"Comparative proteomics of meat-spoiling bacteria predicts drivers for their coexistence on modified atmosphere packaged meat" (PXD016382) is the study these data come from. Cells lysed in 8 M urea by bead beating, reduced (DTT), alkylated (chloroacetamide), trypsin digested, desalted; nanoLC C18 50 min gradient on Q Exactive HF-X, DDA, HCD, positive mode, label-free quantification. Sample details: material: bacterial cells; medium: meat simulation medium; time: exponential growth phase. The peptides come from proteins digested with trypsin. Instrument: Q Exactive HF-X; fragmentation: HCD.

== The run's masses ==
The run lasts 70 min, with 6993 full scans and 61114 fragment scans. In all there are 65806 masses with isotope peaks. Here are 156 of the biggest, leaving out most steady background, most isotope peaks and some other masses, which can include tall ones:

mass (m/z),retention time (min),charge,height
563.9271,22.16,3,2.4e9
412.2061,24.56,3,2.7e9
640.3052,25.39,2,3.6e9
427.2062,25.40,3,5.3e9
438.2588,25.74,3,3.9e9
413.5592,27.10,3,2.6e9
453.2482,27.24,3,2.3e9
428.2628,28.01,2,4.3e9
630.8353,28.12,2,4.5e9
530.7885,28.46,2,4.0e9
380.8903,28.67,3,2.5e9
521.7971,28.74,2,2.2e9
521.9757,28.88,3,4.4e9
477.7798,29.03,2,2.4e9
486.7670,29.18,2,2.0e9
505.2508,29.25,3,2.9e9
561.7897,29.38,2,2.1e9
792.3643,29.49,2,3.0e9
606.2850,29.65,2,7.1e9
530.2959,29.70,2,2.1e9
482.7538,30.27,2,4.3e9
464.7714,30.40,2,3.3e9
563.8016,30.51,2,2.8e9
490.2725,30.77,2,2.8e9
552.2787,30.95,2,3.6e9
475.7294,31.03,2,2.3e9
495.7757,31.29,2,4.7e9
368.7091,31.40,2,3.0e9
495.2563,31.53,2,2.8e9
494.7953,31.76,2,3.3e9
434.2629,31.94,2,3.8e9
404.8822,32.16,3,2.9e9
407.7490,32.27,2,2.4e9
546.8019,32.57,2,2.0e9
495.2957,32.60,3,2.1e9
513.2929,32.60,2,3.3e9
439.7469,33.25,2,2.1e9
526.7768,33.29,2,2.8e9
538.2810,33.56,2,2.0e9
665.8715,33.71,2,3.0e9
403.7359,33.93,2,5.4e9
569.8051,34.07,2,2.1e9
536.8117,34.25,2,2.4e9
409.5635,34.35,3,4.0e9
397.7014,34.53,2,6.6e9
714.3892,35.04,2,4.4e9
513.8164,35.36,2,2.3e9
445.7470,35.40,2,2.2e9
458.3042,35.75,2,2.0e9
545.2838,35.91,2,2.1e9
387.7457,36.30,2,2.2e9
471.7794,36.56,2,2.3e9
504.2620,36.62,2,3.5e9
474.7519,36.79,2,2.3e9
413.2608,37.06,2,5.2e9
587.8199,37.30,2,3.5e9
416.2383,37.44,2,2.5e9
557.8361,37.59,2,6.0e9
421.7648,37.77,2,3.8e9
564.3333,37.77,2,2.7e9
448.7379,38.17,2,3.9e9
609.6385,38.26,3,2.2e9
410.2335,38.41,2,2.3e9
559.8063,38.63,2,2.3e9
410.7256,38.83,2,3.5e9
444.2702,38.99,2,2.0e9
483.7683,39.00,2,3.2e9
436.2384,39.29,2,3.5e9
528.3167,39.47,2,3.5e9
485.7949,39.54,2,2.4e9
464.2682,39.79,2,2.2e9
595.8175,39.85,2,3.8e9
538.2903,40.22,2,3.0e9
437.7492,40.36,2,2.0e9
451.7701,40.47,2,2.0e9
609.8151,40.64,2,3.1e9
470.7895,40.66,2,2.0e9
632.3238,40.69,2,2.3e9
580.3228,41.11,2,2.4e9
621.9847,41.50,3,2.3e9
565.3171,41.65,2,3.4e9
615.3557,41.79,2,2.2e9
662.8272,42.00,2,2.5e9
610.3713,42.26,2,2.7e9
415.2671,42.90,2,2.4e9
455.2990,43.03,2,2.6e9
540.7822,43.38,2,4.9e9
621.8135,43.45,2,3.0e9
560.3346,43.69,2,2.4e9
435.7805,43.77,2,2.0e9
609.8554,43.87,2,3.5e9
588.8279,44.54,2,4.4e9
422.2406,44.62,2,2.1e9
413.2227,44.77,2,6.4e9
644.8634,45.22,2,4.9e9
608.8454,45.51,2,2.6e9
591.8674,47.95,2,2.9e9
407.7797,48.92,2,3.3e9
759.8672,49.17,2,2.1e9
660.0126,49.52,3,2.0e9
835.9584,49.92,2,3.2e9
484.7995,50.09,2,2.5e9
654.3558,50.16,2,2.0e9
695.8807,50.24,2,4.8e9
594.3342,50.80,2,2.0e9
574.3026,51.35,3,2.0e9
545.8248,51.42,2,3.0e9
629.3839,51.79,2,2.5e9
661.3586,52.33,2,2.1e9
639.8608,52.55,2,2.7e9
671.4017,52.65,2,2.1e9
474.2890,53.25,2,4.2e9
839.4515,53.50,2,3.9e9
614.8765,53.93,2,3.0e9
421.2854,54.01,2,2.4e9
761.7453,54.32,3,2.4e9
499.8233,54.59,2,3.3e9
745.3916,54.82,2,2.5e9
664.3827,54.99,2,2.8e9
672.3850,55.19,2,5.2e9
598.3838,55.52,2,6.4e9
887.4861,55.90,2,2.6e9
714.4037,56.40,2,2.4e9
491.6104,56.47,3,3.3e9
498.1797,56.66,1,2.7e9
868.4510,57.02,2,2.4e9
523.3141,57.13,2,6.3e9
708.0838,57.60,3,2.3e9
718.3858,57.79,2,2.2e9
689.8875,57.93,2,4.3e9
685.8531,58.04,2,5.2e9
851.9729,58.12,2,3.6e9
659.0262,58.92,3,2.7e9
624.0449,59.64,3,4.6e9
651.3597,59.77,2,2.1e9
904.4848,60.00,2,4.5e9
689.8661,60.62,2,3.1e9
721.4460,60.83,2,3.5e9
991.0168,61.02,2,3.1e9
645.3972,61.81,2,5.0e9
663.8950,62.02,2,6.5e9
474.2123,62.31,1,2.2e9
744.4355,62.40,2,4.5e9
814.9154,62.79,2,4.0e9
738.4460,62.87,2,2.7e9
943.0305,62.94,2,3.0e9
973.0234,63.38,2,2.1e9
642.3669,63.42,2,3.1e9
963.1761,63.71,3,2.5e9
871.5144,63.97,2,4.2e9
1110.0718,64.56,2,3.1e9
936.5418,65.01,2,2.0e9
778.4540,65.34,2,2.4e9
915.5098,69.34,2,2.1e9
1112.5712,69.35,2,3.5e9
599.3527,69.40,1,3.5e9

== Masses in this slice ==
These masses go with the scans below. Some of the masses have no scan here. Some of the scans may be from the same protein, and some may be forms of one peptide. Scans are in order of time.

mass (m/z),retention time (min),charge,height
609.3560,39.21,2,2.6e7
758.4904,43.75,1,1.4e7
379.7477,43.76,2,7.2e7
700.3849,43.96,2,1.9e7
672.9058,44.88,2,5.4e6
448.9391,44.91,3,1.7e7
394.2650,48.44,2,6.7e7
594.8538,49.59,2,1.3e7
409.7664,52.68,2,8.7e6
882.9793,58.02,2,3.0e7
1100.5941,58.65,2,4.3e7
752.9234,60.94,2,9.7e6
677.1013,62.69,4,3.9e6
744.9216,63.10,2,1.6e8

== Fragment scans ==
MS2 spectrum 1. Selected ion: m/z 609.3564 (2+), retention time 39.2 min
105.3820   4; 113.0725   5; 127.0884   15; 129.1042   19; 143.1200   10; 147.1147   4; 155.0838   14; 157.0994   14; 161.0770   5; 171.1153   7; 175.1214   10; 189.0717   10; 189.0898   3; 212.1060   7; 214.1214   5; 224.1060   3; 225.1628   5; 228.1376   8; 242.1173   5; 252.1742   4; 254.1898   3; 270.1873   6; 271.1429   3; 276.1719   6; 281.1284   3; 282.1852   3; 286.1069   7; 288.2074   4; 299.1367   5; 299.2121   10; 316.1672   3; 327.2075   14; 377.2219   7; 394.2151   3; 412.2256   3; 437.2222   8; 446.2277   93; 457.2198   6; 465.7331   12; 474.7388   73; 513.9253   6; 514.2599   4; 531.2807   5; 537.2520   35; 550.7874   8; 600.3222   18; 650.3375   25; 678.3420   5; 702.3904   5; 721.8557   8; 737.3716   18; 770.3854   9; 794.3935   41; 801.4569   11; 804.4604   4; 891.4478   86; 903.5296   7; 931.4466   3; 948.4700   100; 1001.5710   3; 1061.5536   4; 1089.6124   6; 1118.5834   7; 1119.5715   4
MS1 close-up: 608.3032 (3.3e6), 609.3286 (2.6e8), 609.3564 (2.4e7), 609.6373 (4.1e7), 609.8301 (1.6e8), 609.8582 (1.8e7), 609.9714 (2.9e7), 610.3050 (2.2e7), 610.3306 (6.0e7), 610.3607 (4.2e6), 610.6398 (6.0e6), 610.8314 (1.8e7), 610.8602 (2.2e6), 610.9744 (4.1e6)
Possible identities:
  KWVDTGVATLK	strong
Fragment assignments: 147.1147: y1, 804.4604: y8, 903.5296: y9, 1089.6124: y10, 394.2151: y8-NH3++

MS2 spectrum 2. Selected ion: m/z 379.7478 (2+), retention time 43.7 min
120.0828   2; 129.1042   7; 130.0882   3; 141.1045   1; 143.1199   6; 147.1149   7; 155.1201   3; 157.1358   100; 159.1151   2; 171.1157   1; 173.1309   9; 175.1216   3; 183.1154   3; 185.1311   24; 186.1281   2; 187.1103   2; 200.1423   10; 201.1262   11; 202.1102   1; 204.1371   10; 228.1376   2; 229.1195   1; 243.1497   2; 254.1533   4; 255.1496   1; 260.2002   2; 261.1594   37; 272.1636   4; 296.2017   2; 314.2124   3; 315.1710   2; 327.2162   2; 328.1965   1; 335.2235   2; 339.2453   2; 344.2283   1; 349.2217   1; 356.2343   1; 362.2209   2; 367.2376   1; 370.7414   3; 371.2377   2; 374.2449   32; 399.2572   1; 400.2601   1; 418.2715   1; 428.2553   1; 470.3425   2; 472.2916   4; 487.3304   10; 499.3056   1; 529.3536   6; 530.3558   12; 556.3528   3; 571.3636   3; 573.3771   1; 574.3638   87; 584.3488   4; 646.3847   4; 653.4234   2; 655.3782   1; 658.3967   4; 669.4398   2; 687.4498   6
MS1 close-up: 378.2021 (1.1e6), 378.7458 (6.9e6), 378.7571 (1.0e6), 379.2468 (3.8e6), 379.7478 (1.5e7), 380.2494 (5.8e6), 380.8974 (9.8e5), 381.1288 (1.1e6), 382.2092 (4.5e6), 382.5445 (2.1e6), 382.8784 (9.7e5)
Possible identities:
  ALSLLGGK	very strong
Fragment assignments: 147.1149: y1, 204.1371: y2, 261.1594: y3, 374.2449: y4, 487.3304: y5, 574.3638: y6, 687.4498: y7, 344.2283: y7++, 185.1311: b2, 272.1636: b3, 129.1042: y1-H2O, 130.0882: y1-NH3, 186.1281: y2-H2O, 187.1103: y2-NH3, 243.1497: y3-H2O, 356.2343: y4-H2O, 556.3528: y6-H2O, 669.4398: y7-H2O, 335.2235: y7-H2O++, 254.1533: b3-H2O, 367.2376: b4-H2O, 157.1358: a2, 370.7414: prec-H2O++, 371.2377: prec-NH3++, 143.1199: int. LG-CO, 171.1157: int. LG, 173.1309: int. LS-CO, 183.1154: int. LS-H2O, 201.1262: int. LS, 228.1376: int. LGG, 296.2017: int. LSL-H2O, 314.2124: int. LSL

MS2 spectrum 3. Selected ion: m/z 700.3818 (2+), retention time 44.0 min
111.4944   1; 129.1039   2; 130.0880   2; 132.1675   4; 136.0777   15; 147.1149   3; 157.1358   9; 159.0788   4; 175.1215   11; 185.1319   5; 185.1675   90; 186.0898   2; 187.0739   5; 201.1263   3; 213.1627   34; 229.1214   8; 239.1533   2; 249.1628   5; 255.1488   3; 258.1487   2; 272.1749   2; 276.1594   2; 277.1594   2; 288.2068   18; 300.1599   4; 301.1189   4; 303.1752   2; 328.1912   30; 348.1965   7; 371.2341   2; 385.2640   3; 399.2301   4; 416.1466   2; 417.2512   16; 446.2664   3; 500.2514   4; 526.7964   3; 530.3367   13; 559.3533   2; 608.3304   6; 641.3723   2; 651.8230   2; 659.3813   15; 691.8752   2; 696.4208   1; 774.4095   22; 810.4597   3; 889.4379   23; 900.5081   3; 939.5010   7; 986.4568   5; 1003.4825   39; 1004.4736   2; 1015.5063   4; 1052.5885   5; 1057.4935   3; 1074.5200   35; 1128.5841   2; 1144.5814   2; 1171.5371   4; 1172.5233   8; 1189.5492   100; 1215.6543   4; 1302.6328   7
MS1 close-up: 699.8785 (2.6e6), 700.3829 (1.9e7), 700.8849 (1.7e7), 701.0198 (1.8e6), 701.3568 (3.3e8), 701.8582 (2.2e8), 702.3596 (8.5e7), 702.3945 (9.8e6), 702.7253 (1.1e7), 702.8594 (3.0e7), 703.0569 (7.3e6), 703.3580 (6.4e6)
Possible identities:
  VREDIIC(cam)ELPR	strong
Fragment assignments: 175.1215: y1, 272.1749: y2, 385.2640: y3, 900.5081: y7, 1144.5814: y9, 500.2514: b4, 1015.5063: b8, 1128.5841: b9, 255.1488: y2-NH3, 239.1533: b2-NH3
Likely also present: VLDANDDEIELR (2+), giving 213.1627: b2, 288.2068: y2, 328.1912: b3, 399.2301: b4, 417.2512: y3, 530.3367: y4, 659.3813: y5, 774.4095: y6, 889.4379: y7, 1003.4825: y8, 1074.5200: y9, 1189.5492: y10, 1302.6328: y11

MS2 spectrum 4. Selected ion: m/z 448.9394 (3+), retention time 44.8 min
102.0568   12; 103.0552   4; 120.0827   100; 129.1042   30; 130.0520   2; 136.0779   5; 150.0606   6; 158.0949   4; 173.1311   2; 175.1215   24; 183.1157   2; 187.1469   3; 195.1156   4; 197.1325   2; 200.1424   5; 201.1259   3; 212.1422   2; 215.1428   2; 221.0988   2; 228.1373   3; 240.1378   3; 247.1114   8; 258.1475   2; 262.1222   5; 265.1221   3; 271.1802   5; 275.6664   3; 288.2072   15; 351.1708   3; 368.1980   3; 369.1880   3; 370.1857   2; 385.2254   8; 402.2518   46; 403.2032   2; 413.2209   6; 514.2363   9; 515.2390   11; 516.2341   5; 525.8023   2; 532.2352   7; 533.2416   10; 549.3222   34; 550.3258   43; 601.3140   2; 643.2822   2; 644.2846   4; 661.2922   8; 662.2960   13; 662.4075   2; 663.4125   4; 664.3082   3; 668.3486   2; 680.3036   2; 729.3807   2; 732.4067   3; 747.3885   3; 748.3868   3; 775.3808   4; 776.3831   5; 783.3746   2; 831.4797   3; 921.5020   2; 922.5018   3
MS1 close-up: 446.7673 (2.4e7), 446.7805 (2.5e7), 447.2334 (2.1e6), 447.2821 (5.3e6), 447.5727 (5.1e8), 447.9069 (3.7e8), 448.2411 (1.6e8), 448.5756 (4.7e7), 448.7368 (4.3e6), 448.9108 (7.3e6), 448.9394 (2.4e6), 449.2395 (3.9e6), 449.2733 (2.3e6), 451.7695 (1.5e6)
Possible identities:
  LSVTIVDSLNKR	strong
Fragment assignments: 175.1215: y1, 732.4067: y6, 831.4797: y7, 201.1259: b2, 158.0949: y1-NH3, 183.1157: b2-H2O, 173.1311: a2

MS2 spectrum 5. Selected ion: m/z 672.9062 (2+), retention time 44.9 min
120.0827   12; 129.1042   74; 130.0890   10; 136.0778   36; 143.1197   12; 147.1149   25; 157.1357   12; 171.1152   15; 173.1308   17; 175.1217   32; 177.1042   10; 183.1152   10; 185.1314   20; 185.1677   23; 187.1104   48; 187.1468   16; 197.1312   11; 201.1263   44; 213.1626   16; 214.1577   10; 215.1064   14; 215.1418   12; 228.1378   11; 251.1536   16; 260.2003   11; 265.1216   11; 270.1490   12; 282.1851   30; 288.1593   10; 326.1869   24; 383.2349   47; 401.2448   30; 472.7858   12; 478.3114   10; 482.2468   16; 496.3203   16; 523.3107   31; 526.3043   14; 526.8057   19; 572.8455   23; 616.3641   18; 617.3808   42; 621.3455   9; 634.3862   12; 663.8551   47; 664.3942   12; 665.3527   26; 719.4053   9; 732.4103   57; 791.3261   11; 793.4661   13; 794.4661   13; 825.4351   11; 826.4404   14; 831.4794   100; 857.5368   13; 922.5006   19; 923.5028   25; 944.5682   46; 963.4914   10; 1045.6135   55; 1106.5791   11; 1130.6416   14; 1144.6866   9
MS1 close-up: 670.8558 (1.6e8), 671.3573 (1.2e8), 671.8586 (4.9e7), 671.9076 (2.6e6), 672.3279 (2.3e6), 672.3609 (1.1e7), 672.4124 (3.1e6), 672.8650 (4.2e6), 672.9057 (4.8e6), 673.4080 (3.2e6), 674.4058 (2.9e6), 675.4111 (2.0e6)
Same neutral mass as scan 4, in a different charge state and at about the same time. Shared peaks include scan 4's b2, y1, y6 and y7.
Possible identities:
  LSVTIVDSLNKR	very strong
Fragment assignments: 175.1217: y1, 617.3808: y5, 732.4103: y6, 831.4794: y7, 944.5682: y8, 472.7858: y8++, 1045.6135: y9, 523.3107: y9++, 1144.6866: y10, 572.8455: y10++, 616.3641: y11++, 201.1263: b2, 401.2448: b4, 183.1152: b2-H2O, 282.1851: b3-H2O, 383.2349: b4-H2O, 496.3203: b5-H2O, 173.1308: a2, 664.3942: prec-NH3++, 185.1677: int. IV-CO, 187.1104: int. SV, 187.1468: int. TI-CO, 197.1312: int. TI-H2O, 213.1626: int. IV, 215.1064: int. VD, 215.1418: int. TI, 228.1378: int. LN, 270.1490: int. SVT-H2O, 288.1593: int. SVT

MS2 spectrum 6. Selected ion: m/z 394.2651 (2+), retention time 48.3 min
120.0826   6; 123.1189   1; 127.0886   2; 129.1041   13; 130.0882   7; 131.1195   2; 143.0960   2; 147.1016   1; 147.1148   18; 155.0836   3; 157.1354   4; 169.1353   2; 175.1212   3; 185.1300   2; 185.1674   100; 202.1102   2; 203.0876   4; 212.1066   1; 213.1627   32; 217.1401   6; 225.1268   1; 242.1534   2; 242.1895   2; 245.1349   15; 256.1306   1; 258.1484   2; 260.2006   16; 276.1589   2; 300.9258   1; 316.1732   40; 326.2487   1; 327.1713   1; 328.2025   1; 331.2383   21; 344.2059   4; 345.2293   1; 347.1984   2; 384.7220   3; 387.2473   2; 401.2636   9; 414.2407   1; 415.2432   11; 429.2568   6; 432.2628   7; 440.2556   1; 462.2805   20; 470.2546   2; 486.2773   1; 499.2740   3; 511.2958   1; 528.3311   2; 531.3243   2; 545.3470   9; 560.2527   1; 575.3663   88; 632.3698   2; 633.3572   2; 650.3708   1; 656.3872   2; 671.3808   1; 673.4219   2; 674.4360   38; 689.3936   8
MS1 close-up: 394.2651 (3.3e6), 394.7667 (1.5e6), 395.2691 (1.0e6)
Possible identities:
  IVLMAIK	very strong
Fragment assignments: 147.1148: y1, 260.2006: y2, 331.2383: y3, 462.2805: y4, 575.3663: y5, 674.4360: y6, 213.1627: b2, 326.2487: b3, 528.3311: b5, 129.1041: y1-H2O, 130.0882: y1-NH3, 242.1895: y2-H2O, 185.1674: a2, 157.1354: int. AI-CO, 185.1300: int. AI, 203.0876: int. MA, 217.1401: int. LM-CO, 245.1349: int. LM, 316.1732: int. LMA, 344.2059: int. VLM, 415.2432: int. VLMA, 429.2568: int. LMAI

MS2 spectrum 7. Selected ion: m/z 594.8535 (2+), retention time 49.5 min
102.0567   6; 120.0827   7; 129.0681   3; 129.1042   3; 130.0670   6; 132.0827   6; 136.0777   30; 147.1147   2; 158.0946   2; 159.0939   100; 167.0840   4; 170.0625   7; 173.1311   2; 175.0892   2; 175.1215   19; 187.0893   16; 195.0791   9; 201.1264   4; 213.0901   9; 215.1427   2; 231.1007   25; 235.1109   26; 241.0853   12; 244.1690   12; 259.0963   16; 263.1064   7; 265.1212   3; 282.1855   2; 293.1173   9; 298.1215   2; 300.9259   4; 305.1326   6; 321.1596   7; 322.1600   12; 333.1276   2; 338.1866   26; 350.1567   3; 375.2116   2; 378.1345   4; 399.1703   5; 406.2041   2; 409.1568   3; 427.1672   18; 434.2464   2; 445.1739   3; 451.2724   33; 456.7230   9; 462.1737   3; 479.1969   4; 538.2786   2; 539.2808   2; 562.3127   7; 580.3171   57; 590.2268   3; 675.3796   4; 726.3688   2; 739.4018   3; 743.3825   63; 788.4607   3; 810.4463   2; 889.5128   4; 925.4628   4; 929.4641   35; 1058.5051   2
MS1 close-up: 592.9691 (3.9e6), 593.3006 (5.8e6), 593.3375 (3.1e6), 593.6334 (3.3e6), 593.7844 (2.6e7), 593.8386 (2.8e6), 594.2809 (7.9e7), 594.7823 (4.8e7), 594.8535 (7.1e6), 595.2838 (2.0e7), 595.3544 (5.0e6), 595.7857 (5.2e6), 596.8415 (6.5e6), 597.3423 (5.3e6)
Compared with scan 5, the neutral mass is about 156.11 Da lighter. The peaks in common include that scan's b2. Moved by the same mass: that scan's y7 to 675.3796 (y6 here), y8 to 788.4607 (y7 here), y9 to 889.5128 (y8 here).
Possible identities:
  LSVTIVDSLNK	strong
Fragment assignments: 147.1147: y1, 675.3796: y6, 788.4607: y7, 889.5128: y8, 201.1264: b2, 129.1042: y1-H2O, 282.1855: b3-H2O, 173.1311: a2
Likely also present: EEWYEIYR (2+), giving 175.1215: y1, 259.0963: b2, 338.1866: y2, 451.2724: y3, 580.3171: y4, 743.3825: y5, 929.4641: y6, 1058.5051: y7

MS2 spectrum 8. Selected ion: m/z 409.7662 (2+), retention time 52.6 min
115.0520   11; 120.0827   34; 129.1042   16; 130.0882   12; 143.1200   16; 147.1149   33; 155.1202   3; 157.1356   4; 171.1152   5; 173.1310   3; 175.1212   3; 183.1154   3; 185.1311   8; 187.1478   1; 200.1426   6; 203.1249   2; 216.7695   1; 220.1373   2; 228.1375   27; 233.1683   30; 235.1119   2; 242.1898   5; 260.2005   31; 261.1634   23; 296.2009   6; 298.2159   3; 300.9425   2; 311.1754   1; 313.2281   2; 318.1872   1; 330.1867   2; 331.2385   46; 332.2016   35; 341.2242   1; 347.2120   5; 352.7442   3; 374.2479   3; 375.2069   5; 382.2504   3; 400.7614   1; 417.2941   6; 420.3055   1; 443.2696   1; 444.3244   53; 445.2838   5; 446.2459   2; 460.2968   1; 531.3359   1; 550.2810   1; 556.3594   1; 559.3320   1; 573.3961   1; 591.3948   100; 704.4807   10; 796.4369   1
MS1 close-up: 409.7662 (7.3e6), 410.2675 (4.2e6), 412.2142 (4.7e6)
Possible identities:
  GGLFIALK	very strong
Fragment assignments: 147.1149: y1, 260.2005: y2, 331.2385: y3, 444.3244: y4, 591.3948: y5, 296.2009: y5++, 704.4807: y6, 352.7442: y6++, 115.0520: b2, 228.1375: b3, 375.2069: b4, 559.3320: b6, 129.1042: y1-H2O, 130.0882: y1-NH3, 242.1898: y2-H2O, 313.2281: y3-H2O, 200.1426: a3, 347.2120: a4, 531.3359: a6, 400.7614: prec-H2O++, 143.1200: int. GL-CO, 157.1356: int. IA-CO, 171.1152: int. GL, 185.1311: int. IA, 233.1683: int. LF-CO, 261.1634: int. LF, 298.2159: int. IAL, 318.1872: int. GLF, 332.2016: int. FIA, 374.2479: int. LFI, 445.2838: int. LFIA, 120.0827: imm. F

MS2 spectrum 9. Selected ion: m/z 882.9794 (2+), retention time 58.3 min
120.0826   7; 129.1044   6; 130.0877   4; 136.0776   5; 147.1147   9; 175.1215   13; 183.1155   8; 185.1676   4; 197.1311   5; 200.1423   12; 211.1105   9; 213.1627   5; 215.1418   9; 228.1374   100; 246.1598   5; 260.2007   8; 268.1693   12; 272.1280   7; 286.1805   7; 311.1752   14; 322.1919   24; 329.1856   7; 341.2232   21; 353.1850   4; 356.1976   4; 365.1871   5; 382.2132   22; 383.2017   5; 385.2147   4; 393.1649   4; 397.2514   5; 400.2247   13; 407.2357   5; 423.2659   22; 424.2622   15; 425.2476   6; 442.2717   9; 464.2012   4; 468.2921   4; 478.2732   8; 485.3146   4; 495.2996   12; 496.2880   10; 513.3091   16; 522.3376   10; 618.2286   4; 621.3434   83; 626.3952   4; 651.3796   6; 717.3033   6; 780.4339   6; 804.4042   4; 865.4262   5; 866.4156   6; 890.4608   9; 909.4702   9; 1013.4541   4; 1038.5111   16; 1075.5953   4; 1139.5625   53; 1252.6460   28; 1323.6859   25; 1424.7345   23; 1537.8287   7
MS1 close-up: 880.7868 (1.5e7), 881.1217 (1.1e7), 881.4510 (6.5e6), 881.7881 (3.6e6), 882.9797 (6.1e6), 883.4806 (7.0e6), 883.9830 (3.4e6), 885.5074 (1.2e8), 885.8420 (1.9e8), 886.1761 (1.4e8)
Possible identities:
  INLTAITEEEEVYLK	very strong
Fragment assignments: 147.1147: y1, 260.2007: y2, 423.2659: y3, 522.3376: y4, 651.3796: y5, 909.4702: y7, 1038.5111: y8, 1139.5625: y9, 1252.6460: y10, 1323.6859: y11, 1424.7345: y12, 1537.8287: y13, 228.1374: b2, 341.2232: b3, 442.2717: b4, 513.3091: b5, 626.3952: b6, 129.1044: y1-H2O, 130.0877: y1-NH3, 211.1105: b2-NH3, 424.2622: b4-H2O, 425.2476: b4-NH3, 495.2996: b5-H2O, 496.2880: b5-NH3, 200.1423: a2, 485.3146: a5, 197.1311: int. LT-H2O, 215.1418: int. LT, 268.1693: int. LTA-H2O, 286.1805: int. LTA, 311.1752: int. NLT-H2O, 329.1856: int. NLT, 400.2247: int. NLTA, 136.0776: imm. Y

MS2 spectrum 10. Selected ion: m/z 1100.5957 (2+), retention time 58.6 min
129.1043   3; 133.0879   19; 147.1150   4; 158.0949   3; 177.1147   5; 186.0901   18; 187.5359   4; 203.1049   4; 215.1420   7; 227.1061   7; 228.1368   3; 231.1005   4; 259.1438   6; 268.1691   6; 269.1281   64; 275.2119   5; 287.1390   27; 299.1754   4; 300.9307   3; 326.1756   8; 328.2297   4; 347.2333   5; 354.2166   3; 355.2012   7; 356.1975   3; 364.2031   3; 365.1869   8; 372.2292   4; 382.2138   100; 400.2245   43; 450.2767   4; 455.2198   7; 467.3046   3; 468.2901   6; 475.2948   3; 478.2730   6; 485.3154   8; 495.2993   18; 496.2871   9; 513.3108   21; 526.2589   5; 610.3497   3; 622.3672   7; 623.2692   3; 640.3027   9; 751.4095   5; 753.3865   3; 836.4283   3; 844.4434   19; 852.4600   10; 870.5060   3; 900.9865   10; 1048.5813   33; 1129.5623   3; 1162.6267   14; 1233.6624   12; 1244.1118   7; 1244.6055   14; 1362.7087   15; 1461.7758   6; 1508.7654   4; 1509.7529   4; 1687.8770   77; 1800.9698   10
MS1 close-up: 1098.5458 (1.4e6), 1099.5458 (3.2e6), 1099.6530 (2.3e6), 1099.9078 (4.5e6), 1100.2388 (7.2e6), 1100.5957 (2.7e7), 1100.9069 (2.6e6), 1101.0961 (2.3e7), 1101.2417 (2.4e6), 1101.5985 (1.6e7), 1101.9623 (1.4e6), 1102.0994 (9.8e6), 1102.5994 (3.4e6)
Possible identities:
  NATILPEVEANPVTEFQSIK	very strong
Fragment assignments: 147.1150: y1, 347.2333: y3, 475.2948: y4, 622.3672: y5, 751.4095: y6, 852.4600: y7, 1048.5813: y9, 1162.6267: y10, 1233.6624: y11, 1362.7087: y12, 1461.7758: y13, 1687.8770: y15, 844.4434: y15++, 1800.9698: y16, 900.9865: y16++, 186.0901: b2, 287.1390: b3, 400.2245: b4, 513.3108: b5, 129.1043: y1-H2O, 269.1281: b3-H2O, 382.2138: b4-H2O, 495.2993: b5-H2O, 496.2871: b5-NH3, 158.0949: a2, 259.1438: a3, 372.2292: a4, 485.3154: a5, 203.1049: int. TE-CO, 215.1420: int. TI, 227.1061: int. PE, 231.1005: int. TE, 326.1756: int. PEV, 328.2297: int. TIL, 455.2198: int. PEVE, 526.2589: int. PEVEA, 640.3027: int. PEVEAN

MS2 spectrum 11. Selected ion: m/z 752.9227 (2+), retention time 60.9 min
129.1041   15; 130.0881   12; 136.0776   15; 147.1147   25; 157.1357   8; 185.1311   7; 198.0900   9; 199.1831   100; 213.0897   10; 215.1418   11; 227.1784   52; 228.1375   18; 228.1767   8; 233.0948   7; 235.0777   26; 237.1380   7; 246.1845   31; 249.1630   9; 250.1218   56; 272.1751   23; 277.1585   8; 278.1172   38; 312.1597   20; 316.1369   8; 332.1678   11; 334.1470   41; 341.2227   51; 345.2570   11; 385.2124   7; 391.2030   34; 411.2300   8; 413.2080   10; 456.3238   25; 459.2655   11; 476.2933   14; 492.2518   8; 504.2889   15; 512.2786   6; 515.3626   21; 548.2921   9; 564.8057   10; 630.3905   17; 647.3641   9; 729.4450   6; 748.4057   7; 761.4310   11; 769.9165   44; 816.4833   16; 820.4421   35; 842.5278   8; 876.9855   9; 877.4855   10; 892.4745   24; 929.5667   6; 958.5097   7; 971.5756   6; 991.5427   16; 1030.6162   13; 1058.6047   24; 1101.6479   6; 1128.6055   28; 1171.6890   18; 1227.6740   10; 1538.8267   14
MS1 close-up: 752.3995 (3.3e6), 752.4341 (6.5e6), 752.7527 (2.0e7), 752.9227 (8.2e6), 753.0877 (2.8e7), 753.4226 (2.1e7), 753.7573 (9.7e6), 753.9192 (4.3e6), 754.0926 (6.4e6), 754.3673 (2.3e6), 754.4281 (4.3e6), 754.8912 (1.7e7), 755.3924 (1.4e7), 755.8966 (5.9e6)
Possible identities:
  M(ox)SVLSELC(cam)LPLVK	very strong
Fragment assignments: 147.1147: y1, 246.1845: y2, 456.3238: y4, 729.4450: y6, 842.5278: y7, 971.5756: y8, 1058.6047: y9, 1171.6890: y10, 235.0777: b2, 334.1470: b3, 129.1041: y1-H2O, 130.0881: y1-NH3, 316.1369: b3-H2O
Likely also present: AIM(ox)AATLGNLFIPR (2+), giving 185.1311: b2, 272.1751: y2, 332.1678: b3, 816.4833: y7, 929.5667: y8, 1030.6162: y9

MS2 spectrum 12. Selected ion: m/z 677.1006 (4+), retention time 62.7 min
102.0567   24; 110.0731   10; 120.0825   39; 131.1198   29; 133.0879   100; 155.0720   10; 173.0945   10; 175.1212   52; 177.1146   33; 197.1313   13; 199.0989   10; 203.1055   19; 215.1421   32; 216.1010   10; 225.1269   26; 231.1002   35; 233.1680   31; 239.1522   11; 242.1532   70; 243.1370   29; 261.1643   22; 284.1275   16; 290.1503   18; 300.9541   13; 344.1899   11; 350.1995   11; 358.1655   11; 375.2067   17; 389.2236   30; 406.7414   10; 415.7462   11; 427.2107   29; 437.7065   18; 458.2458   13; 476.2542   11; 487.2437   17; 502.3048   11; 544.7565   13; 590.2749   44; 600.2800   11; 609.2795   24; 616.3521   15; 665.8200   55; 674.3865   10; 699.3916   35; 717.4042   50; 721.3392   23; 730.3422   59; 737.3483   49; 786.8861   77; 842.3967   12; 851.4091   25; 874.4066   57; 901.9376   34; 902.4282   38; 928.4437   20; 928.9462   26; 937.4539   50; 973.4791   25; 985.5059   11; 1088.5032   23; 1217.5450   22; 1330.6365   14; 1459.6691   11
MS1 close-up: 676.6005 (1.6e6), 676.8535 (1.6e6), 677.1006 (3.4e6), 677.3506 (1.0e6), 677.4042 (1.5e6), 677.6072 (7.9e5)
Possible identities:
  IQFLNTLATELELEDVHFYHDR isolated at M+2	very strong
Fragment assignments: 175.1212: y1, 290.1503: y2, 427.2107: y3, 590.2749: y4, 737.3483: y5, 874.4066: y6, 437.7065: y6++, 973.4791: y7, 487.2437: y7++, 1088.5032: y8, 544.7565: y8++, 1217.5450: y9, 609.2795: y9++, 1330.6365: y10, 665.8200: y10++, 1459.6691: y11, 730.3422: y11++, 786.8861: y12++, 851.4091: y13++, 901.9376: y14++, 937.4539: y15++, 242.1532: b2, 389.2236: b3, 502.3048: b4, 616.3521: b5, 717.4042: b6, 600.2800: y9-H2O++, 721.3392: y11-H2O++, 842.3967: y13-H2O++, 928.4437: y15-H2O++, 928.9462: y15-NH3++, 225.1269: b2-NH3, 699.3916: b6-H2O, 173.0945: int. AT, 197.1313: int. TL-H2O, 203.1055: int. TE-CO, 215.1421: int. TL, 216.1010: int. NT, 231.1002: int. TE, 233.1680: int. FL-CO, 243.1370: int. EL, 261.1643: int. FL, 358.1655: int. LED, 375.2067: int. FLN, 476.2542: int. FLNT, 102.0567: imm. E, 110.0731: imm. H, 120.0825: imm. F

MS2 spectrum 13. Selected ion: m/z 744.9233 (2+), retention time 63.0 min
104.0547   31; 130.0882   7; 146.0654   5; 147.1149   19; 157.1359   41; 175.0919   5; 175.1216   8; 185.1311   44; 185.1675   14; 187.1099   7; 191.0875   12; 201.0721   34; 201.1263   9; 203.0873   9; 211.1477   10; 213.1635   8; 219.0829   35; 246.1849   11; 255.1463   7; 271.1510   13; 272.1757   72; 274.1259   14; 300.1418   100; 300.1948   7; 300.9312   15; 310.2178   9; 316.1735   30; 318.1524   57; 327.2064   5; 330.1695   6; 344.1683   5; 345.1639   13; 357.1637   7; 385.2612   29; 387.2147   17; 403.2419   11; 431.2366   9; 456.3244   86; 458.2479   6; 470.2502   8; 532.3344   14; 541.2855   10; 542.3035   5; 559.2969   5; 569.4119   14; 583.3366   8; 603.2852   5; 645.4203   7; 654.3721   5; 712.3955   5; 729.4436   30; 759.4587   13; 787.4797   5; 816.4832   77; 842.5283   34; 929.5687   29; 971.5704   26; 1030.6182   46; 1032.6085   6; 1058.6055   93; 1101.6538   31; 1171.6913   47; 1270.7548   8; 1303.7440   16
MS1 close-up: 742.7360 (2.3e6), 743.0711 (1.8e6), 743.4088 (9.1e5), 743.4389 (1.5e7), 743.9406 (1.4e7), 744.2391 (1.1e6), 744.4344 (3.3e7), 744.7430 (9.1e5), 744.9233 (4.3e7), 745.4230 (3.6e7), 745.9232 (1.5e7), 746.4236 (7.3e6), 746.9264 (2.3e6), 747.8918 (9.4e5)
Against scan 11, this peptide measures about 16.00 Da lighter. Shared peaks include scan 11's y1, y2, y4, y6, y7, y8, y9 and y10. Shifted by that mass: that scan's b2 to 219.0829, b3 to 318.1524.
Possible identities:
  MSVLSELC(cam)LPLVK	very strong
Fragment assignments: 147.1149: y1, 246.1849: y2, 456.3244: y4, 569.4119: y5, 729.4436: y6, 842.5283: y7, 971.5704: y8, 1058.6055: y9, 1171.6913: y10, 1270.7548: y11, 219.0829: b2, 318.1524: b3, 431.2366: b4, 130.0882: y1-NH3, 201.0721: b2-H2O, 300.1418: b3-H2O, 191.0875: a2, 403.2419: a4, 185.1675: int. VL-CO, 187.1099: int. SV, 201.1263: int. LS, 211.1477: int. LP, 213.1635: int. VL, 274.1259: int. LC(cam), 300.1948: int. SVL, 310.2178: int. PLV, 330.1695: int. LSE, 104.0547: imm. M
Likely also present: AIMAATLGNLFIPR (2+), giving 175.1216: y1, 185.1311: b2, 272.1757: y2, 316.1735: b3, 385.2612: y3, 458.2479: b5, 532.3344: y4, 559.2969: b6, 645.4203: y5, 759.4587: y6, 816.4832: y7, 929.5687: y8, 1030.6182: y9, 1101.6538: y10, 1303.7440: y12

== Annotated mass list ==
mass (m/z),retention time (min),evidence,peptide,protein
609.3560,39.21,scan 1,KWVDTGVATLK,Uncharacterized protein (A0A7Z8D0K8)
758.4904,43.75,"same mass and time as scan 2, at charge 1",ALSLLGGK,rsmG
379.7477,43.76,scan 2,ALSLLGGK,rsmG
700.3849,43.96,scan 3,VREDIIC(cam)ELPR,rsmG
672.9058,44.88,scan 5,LSVTIVDSLNKR,rsmG
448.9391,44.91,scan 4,LSVTIVDSLNKR,rsmG
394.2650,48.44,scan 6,IVLMAIK,Uncharacterized protein (A0A7Z8D0K8)
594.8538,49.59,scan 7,LSVTIVDSLNK,rsmG
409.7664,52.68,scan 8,GGLFIALK,rsmG
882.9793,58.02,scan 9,INLTAITEEEEVYLK,rsmG
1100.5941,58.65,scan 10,NATILPEVEANPVTEFQSIK,Uncharacterized protein (A0A7Z8D0K8)
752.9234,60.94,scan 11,M(ox)SVLSELC(cam)LPLVK,rsmG
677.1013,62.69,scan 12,IQFLNTLATELELEDVHFYHDR isolated at M+2,rsmG
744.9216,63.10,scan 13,MSVLSELC(cam)LPLVK,rsmG

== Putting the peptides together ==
- Scans 1, 6 and 10: 3 peptides of Uncharacterized protein (CKN69_01560, A0A7Z8D0K8). These scans cover residues 8-14, 71-90 and 96-106 of its 177 residues.
- Scans 2, 3, 4, 5, 7, 8, 9, 11, 12 and 13: 8 peptides of Ribosomal RNA small subunit methyltransferase G (rsmG, A0A2R8A419). These scans cover residues 39-53, 95-128, 153-165, 167-174 and 188-206 of its 238 residues.